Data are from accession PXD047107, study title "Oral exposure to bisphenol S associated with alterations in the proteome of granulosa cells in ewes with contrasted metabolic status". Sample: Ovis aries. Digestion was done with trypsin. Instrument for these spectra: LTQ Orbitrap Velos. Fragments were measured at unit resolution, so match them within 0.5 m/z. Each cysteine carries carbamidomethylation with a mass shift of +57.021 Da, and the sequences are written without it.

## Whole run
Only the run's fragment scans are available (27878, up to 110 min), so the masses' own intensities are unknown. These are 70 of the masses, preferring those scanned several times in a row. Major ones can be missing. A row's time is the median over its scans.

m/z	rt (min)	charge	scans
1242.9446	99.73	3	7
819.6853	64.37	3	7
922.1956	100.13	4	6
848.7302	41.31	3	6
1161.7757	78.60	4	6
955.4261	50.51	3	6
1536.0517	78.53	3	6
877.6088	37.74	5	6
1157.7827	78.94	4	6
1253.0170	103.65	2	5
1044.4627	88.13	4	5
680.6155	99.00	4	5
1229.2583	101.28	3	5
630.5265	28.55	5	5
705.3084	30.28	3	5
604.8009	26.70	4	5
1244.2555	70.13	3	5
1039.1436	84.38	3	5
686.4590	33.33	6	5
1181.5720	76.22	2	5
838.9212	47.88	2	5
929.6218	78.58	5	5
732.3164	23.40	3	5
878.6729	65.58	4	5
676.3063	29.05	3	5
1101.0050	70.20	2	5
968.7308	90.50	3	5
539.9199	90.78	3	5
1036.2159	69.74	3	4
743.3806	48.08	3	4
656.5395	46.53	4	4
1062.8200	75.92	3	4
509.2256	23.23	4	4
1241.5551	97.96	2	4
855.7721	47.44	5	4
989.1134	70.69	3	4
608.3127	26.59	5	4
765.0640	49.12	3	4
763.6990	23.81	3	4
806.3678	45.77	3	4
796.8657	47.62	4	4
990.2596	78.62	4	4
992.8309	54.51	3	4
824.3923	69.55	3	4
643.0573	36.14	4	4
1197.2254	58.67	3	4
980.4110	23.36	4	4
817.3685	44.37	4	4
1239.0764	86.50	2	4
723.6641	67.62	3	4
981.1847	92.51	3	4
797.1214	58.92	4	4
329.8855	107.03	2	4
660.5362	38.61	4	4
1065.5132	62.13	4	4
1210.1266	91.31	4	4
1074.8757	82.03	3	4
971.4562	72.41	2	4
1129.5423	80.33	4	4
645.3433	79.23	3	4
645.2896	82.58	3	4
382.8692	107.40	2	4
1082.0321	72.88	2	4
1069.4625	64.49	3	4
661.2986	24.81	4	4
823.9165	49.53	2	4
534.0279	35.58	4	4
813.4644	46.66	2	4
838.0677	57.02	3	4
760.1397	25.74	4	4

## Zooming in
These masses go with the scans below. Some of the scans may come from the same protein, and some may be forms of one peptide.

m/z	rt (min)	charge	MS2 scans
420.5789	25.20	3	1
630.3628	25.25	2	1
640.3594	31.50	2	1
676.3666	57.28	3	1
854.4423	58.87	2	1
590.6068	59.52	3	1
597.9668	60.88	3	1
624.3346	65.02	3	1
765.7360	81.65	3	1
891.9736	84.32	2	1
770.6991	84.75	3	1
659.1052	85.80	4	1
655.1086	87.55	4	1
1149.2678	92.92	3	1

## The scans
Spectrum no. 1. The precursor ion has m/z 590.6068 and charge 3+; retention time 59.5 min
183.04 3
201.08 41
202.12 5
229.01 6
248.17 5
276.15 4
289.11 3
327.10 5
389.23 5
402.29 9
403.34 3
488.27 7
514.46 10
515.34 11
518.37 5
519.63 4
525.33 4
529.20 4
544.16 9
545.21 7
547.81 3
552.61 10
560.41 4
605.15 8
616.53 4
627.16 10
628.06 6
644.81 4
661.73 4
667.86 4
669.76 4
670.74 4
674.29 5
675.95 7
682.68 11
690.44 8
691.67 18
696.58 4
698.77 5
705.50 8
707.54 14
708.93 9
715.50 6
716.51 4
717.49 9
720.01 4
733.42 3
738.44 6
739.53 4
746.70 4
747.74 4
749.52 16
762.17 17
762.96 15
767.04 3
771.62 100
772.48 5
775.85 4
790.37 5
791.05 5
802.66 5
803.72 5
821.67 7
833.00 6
Assignments: -
First choice: no confident match

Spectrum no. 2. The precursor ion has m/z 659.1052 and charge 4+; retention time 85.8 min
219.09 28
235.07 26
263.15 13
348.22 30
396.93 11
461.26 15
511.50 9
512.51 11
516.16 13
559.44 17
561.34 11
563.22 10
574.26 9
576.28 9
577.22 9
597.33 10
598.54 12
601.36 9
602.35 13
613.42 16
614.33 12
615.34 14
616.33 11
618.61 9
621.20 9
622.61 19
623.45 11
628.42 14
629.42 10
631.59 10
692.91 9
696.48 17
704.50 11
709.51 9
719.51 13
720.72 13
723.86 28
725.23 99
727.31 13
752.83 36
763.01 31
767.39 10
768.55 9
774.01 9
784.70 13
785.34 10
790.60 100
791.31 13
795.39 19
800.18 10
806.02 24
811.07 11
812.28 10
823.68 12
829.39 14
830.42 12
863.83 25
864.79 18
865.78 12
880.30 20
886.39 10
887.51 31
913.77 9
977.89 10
Assignments: 559.44 is y5, 696.48 is y6 +H, 704.50 is y12++, 725.23 is y20+++, 763.01 is y21+++ +L, 219.09 is b2 +M(ox)A, 348.22 is b3 +E, 461.26 is b4 +L, 615.34 is b6 +PG, 785.34 is b8 +AV, 597.33 is b6-H2O, 767.39 is b8-H2O
First choice: M(ox)AELPGAVEALQKVQEQVHTLLGR [near certain, 99%]

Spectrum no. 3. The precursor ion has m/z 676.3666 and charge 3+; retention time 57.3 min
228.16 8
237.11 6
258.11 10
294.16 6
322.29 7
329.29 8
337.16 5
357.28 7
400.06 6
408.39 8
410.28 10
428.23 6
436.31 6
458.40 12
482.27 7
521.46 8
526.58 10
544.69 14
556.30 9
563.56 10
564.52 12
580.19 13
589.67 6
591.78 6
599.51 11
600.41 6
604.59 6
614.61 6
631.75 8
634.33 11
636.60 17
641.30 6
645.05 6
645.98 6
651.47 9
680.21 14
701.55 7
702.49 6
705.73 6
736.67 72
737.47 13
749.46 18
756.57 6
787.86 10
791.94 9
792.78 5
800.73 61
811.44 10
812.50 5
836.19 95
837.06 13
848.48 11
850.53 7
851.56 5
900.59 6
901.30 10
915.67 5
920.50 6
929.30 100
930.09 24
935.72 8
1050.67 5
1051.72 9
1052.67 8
Assignments: 701.55 is y5, 915.67 is y7 +VD, 458.40 is y7++, 544.69 is y9++ +GD, 580.19 is y10++ +A, 636.60 is y11++ +L, 680.21 is y12++ +S, 736.67 is y13++ +L, 800.73 is y14++ +Q, 836.19 is y15++ +A, 900.59 is y16++ +E, 929.30 is y17++ +G, 228.16 is b3 +GLG, 357.28 is b4 +E, 428.23 is b5 +A, 556.30 is b6 +Q, 756.57 is b8 +LS, 410.28 is b5-H2O, 651.47 is b7-H2O or y18-H2O+++
First choice: GLGEAQLSLAGDVDELKRR [near certain, 99%]

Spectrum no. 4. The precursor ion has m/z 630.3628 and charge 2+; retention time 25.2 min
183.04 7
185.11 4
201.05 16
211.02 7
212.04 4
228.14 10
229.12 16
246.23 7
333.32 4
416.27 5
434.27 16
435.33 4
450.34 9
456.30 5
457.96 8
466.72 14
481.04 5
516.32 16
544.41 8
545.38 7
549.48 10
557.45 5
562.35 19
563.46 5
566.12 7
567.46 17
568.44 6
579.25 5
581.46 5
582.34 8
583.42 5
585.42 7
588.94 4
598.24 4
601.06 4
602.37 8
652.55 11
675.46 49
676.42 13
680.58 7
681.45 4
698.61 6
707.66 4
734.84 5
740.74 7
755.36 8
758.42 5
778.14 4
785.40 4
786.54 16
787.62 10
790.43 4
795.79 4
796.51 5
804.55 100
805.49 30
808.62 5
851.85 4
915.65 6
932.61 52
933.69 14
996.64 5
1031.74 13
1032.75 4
Assignments: 246.23 is y2 +VK, 333.32 is y3 +S, 434.27 is y4 +T, 562.35 is y5 +Q, 675.46 is y6 +I, 804.55 is y7 +E, 932.61 is y8 +K, 466.72 is y8++, 1031.74 is y9 +V, 516.32 is y9++, 229.12 is b2 +EV, 456.30 is b4 +VK, 585.42 is b5 +E, 228.14 is y2-H2O, 416.27 is y4-H2O, 544.41 is y5-H2O, 786.54 is y7-H2O, 915.65 is y8-NH3, 567.46 is b5-H2O, 996.64 is b9-H2O, 201.05 is a2, 435.33 is y4 isotope, 563.46 is y5 isotope, 676.42 is y6 isotope, 787.62 is y7-H2O isotope, 805.49 is y7 isotope, 933.69 is y8 isotope, 1032.75 is y9 isotope
First choice: EVVKEIQTSVK [near certain, 99%]

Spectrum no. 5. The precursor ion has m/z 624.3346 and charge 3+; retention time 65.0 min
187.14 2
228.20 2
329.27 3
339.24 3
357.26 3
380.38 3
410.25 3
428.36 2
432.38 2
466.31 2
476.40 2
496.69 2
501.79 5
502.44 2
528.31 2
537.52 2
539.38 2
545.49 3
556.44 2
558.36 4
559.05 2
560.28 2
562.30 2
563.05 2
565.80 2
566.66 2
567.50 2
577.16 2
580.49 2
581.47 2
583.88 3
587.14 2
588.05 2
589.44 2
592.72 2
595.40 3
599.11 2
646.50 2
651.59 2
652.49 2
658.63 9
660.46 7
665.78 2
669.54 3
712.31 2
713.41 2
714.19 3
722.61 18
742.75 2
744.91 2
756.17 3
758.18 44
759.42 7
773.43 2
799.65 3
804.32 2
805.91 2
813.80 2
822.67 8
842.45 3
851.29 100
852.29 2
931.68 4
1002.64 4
Relative to scan 3, this peptide measures about 156.10 Da lighter. Recurring here: scan 3's b3, b4, b5 and b6. Shifted by that mass, divided by the ion's charge: scan 3's y5 to 545.49 (y4 here), y10++ to 501.79 (y9++ here), y11++ to 558.36 (y10++ here), y13++ to 658.63 (y12++ here), y14++ to 722.61 (y13++ here).
Assignments: 545.49 is y4, 660.46 is y5 +D, 931.68 is y8 +GDV, 1002.64 is y9 +A, 501.79 is y9++, 558.36 is y10++ +L, 658.63 is y12++ +LS, 722.61 is y13++ +Q, 758.18 is y14++ +A, 822.67 is y15++ +E, 851.29 is y16++ +G, 228.20 is b3 +GLG, 357.26 is b4 +E, 428.36 is b5 +A, 556.44 is b6 +Q, 669.54 is b7 +L, 339.24 is b4-H2O, 410.25 is b5-H2O, 539.38 is b6-NH3
First choice: GLGEAQLSLAGDVDELKR [near certain, 99%]

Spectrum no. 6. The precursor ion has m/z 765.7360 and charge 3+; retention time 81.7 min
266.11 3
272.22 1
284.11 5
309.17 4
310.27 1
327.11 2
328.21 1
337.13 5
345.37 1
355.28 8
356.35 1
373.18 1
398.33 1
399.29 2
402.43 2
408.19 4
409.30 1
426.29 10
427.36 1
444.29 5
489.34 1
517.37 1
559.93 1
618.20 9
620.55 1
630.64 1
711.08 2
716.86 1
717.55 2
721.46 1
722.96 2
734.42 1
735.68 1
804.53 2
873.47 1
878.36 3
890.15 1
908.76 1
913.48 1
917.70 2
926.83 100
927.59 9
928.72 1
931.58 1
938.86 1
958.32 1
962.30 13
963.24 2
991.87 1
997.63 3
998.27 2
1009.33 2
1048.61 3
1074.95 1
Assignments: 804.53 is y7, 917.70 is y8 +L, 878.36 is y15++, 926.83 is y16++ +P, 618.20 is y16+++, 962.30 is y17++ +A, 997.63 is y18++ +A, 444.29 is b5, 284.11 is b3-H2O, 355.28 is b4-H2O, 426.29 is b5-H2O, 356.35 is b4-H2O isotope, 427.36 is b5-H2O isotope
First choice: EATAAPPQDLLDRLSSLDNLR [near certain, 99%]

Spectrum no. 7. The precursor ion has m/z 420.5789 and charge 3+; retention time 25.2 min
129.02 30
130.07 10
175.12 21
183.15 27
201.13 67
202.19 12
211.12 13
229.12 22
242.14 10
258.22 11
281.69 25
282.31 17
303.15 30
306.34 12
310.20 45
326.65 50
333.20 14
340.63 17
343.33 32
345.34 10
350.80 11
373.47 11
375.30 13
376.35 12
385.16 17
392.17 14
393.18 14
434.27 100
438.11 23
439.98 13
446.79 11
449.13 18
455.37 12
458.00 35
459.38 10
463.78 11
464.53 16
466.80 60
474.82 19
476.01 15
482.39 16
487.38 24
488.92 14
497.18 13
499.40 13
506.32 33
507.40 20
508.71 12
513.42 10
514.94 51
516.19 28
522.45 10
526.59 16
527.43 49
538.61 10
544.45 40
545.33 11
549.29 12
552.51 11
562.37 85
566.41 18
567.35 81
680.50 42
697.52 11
Same neutral mass as scan 4, at another charge and at about the same time. Shared peaks include scan 4's y3, y4, y5 and y8++.
Assignments: 333.20 is y3 +SVK, 434.27 is y4 +T, 562.37 is y5 +Q, 281.69 is y5++, 466.80 is y8++ +KEI, 464.53 is b8++, 211.12 is b2-H2O, 201.13 is a2
First choice: EVVKEIQTSVK [near certain, 99%]

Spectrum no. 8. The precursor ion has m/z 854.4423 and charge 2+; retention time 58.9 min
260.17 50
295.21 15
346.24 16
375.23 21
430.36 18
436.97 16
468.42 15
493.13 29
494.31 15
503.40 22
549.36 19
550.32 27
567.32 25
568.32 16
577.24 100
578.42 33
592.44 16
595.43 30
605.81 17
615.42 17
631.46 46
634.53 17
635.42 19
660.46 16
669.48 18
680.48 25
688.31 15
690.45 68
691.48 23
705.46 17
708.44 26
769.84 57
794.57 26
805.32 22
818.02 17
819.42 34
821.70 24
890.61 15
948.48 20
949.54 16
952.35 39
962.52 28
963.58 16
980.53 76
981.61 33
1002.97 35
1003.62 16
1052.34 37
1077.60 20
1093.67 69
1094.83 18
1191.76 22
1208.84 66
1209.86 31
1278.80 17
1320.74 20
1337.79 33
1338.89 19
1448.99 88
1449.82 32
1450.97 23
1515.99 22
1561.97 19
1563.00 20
Assignments: 260.17 is y2 +LK, 375.23 is y3 +D, 503.40 is y4 +Q, 631.46 is y5 +K, 794.57 is y6 +Y, 980.53 is y8 +EG, 1093.67 is y9 +L, 1208.84 is y10 +D, 1337.79 is y11 +E, 669.48 is y11++, 769.84 is y13++ +SL, 805.32 is y14++ +A, 615.42 is b6, 1077.60 is b10, 1448.99 is b13 +KQD, 1561.97 is b14 +L, 962.52 is y8-H2O, 1191.76 is y10-NH3, 1320.74 is y11-NH3, 963.58 is y8-H2O isotope, 981.61 is y8 isotope, 1094.83 is y9 isotope, 1209.86 is y10 isotope, 1338.89 is y11 isotope, 1449.82 is b13 isotope, 1563.00 is b14 isotope
First choice: VASLEDLEGYKQDLK [near certain, 99%]

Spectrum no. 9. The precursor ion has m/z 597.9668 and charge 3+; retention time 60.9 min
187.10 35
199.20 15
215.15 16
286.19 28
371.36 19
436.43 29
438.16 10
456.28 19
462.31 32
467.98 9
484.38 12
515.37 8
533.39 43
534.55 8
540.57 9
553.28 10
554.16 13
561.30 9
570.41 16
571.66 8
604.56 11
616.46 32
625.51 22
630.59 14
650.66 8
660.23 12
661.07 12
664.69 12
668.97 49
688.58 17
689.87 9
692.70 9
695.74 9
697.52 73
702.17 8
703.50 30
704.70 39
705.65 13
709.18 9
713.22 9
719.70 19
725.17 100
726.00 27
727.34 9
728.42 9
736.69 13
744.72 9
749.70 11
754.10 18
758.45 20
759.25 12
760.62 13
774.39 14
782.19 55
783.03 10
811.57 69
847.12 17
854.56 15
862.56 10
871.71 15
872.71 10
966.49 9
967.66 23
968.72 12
Assignments: 462.31 is y4, 533.39 is y5 +A, 703.50 is y7 +GL, 668.97 is y14++, 697.52 is y15++ +G, 754.10 is y16++ +L, 811.57 is y17++ +D, 847.12 is y18++ +A, 286.19 is b3 +VAD, 456.28 is b5 +LG, 553.28 is b6 +P, 630.59 is b14++, 515.37 is y5-H2O, 534.55 is y5 isotope
First choice: VADLGPAADAEGGLASTVR and a sodium ion in place of a proton (+21.982 Da), position not fixed by the fragments [very likely, 90%]

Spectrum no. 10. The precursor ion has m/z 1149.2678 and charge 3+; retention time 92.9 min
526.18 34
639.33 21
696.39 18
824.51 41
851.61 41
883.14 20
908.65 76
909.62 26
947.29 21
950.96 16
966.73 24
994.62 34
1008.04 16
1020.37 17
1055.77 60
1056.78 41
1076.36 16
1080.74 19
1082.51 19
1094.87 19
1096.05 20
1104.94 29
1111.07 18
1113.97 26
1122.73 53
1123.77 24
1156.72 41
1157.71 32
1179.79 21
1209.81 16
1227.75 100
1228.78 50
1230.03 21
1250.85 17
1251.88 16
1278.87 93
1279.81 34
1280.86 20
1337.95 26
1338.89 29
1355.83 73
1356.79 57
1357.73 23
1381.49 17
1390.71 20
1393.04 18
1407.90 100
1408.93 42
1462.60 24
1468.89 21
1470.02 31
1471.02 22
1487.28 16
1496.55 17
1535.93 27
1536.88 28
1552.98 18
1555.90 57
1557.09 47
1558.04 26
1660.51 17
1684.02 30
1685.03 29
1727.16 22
Assignments: 851.61 is y7, 908.65 is y8 +G, 1055.77 is y9 +F, 1156.72 is y10 +T, 1227.75 is y11 +A, 1355.83 is y12 +Q, 1468.89 is y13 +L, 1555.90 is y14 +S, 1684.02 is y15 +Q, 1020.37 is y18++ +QKV, 639.33 is b5, 696.39 is b6 +G, 824.51 is b7 +Q, 994.62 is b9 +GL, 1122.73 is b10 +Q, 1179.79 is b11 +G, 1278.87 is b12 +V, 1407.90 is b13 +E, 1535.93 is b14 +Q, 1209.81 is y11-H2O, 1338.89 is y12-NH3, 883.14 is y16-H2O++, 947.29 is y17-H2O++, 1390.71 is b13-NH3, 909.62 is y8 isotope, 1056.78 is y9 isotope, 1123.77 is b10 isotope, 1157.71 is y10 isotope, 1228.78 is y11 isotope, 1279.81 is b12 isotope, 1356.79 is y12 isotope, 1408.93 is b13 isotope, 1536.88 is b14 isotope, 1557.09 is y14 isotope, 1685.03 is y15 isotope
First choice: (pyro)-QREELGQGLQGVEQKVQSLQATFGTFESLVR [very likely, 90%]

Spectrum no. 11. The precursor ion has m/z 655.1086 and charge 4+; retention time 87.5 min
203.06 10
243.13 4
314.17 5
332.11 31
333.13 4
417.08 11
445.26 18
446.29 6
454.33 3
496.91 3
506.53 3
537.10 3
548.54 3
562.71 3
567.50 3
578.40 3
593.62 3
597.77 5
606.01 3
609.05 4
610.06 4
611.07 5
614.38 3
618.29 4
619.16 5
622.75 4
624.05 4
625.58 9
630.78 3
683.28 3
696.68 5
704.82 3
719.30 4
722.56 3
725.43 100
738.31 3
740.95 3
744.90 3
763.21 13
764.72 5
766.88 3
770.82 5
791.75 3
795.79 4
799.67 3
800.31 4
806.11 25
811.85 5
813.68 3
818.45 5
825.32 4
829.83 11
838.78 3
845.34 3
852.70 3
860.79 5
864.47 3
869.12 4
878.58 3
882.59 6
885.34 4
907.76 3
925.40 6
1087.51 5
Relative to scan 2, this peptide measures about 15.99 Da lighter. Recurring here: that scan's y20+++ and y21+++. Moved by the same mass: that scan's b2 to 203.06, b3 to 332.11, b4 to 445.26.
Assignments: 725.43 is y20+++, 763.21 is y21+++ +L, 806.11 is y22+++ +E, 829.83 is y23+++ +A, 203.06 is b2 +MA, 332.11 is b3 +E, 445.26 is b4 +L, 314.17 is b3-H2O, 417.08 is a4, 446.29 is b4 isotope
First choice: MAELPGAVEALQKVQEQVHTLLGR [very likely, 90%]

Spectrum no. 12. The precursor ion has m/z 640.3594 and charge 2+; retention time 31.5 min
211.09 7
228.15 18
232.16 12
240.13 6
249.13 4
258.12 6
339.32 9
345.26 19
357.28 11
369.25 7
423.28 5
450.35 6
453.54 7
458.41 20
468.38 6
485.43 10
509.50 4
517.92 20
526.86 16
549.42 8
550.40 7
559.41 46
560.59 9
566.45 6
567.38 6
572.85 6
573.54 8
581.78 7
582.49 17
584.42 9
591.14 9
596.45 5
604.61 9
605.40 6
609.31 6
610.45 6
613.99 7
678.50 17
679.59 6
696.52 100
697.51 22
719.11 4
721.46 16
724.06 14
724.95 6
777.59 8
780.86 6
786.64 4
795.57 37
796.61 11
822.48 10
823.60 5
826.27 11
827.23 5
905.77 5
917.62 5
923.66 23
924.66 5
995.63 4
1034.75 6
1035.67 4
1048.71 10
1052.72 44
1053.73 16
Assignments: 232.16 is y2 +GR, 345.26 is y3 +L, 458.41 is y4 +L, 559.41 is y5 +T, 696.52 is y6 +H, 795.57 is y7 +V, 923.66 is y8 +Q, 1052.72 is y9 +E, 526.86 is y9++, 591.14 is y10++ +Q, 228.15 is b2 +VQ, 357.28 is b3 +E, 485.43 is b4 +Q, 584.42 is b5 +V, 721.46 is b6 +H, 822.48 is b7 +T, 1048.71 is b9 +LL, 678.50 is y6-H2O, 777.59 is y7-H2O, 1034.75 is y9-H2O, 517.92 is y9-H2O++, 339.32 is b3-H2O, 566.45 is b5-H2O, 567.38 is b5-NH3, 917.62 is b8-H2O, 560.59 is y5 isotope, 679.59 is y6-H2O isotope, 697.51 is y6 isotope, 796.61 is y7 isotope, 823.60 is b7 isotope, 924.66 is y8 isotope, 1053.73 is y9 isotope
First choice: VQEQVHTLLGR [near certain, 99%]

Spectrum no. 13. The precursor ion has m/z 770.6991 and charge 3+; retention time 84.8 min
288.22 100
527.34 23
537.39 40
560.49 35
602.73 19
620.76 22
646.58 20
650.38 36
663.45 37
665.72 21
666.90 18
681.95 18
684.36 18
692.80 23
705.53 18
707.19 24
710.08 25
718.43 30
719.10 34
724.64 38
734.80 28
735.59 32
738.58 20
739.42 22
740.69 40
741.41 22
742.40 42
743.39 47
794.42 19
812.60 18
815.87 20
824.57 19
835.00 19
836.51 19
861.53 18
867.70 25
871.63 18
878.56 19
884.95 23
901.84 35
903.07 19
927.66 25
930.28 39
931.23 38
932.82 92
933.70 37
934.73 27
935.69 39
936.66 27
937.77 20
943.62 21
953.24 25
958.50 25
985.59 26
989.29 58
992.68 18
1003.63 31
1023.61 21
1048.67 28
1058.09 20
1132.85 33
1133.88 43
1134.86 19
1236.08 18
Assignments: -
First choice: no confident match

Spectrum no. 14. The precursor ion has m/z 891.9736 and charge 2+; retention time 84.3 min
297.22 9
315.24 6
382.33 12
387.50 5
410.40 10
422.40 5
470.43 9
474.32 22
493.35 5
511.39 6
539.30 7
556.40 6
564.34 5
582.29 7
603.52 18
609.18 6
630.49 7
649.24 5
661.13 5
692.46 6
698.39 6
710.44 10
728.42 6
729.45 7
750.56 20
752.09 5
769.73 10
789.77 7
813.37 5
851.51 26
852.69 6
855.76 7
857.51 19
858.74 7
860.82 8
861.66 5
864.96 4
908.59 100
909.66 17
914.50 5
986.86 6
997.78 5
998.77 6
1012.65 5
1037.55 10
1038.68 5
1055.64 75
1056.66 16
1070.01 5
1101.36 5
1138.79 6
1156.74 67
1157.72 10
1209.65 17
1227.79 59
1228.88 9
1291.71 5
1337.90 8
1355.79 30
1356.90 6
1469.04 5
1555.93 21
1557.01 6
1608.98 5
Relative to scan 10, this peptide measures about 1662.85 Da lighter. Recurring here: that scan's y7, y8, y9, y10, y11, y12 and y14.
Assignments: 387.50 is y3 +LVR, 474.32 is y4 +S, 603.52 is y5 +E, 750.56 is y6 +F, 851.51 is y7 +T, 908.59 is y8 +G, 1055.64 is y9 +F, 1156.74 is y10 +T, 1227.79 is y11 +A, 1355.79 is y12 +Q, 1555.93 is y14 +SL, 315.24 is b3 +VQS, 556.40 is b5 +LQ, 728.42 is b7 +AT, 1608.98 is b15, 1138.79 is y10-H2O, 1209.65 is y11-H2O, 769.73 is y14-H2O++, 297.22 is b3-H2O, 410.40 is b4-H2O, 539.30 is b5-NH3, 710.44 is b7-H2O, 857.51 is b8-H2O, 914.50 is b9-H2O, 1291.71 is b12-H2O, 852.69 is y7 isotope, 909.66 is y8 isotope, 1056.66 is y9 isotope, 1157.72 is y10 isotope, 1228.88 is y11 isotope, 1356.90 is y12 isotope, 1557.01 is y14 isotope
First choice: VQSLQATFGTFESLVR [near certain, 99%]

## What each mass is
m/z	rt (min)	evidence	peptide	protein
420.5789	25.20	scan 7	EVVKEIQTSVK	Cytoskeleton-associated protein 4 (A0A836AKH0)
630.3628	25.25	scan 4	EVVKEIQTSVK	Cytoskeleton-associated protein 4 (A0A836AKH0)
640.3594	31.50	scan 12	VQEQVHTLLGR	Cytoskeleton-associated protein 4 (A0A836AKH0)
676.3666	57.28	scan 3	GLGEAQLSLAGDVDELKRR	Cytoskeleton-associated protein 4 (A0A836AKH0)
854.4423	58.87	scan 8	VASLEDLEGYKQDLK	Cytoskeleton-associated protein 4 (A0A836AKH0)
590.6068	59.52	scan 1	unlabelled	-
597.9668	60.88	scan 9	VADLGPAADAEGGLASTVR + a sodium ion in place of a proton (+21.982 Da) (site open)	Cytoskeleton-associated protein 4 (A0A836AKH0)
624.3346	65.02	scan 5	GLGEAQLSLAGDVDELKR	Cytoskeleton-associated protein 4 (A0A836AKH0)
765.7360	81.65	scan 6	EATAAPPQDLLDRLSSLDNLR	Cytoskeleton-associated protein 4 (A0A836AKH0)
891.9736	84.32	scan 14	VQSLQATFGTFESLVR	Cytoskeleton-associated protein 4 (A0A836AKH0)
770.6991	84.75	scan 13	unlabelled	-
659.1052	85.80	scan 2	M(ox)AELPGAVEALQKVQEQVHTLLGR	Cytoskeleton-associated protein 4 (A0A836AKH0)
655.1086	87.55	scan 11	MAELPGAVEALQKVQEQVHTLLGR	Cytoskeleton-associated protein 4 (A0A836AKH0)
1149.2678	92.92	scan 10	(pyro)-QREELGQGLQGVEQKVQSLQATFGTFESLVR	Cytoskeleton-associated protein 4 (A0A836AKH0)

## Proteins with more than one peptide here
- Scans 2, 3, 4, 5, 6, 7, 8, 9, 10, 11, 12 and 14: 10 peptides of Cytoskeleton-associated protein 4 (JEQ12_014754, A0A836AKH0). These scans cover residues 141-171, 267-281, 285-295 and 449-531 of its 593 residues.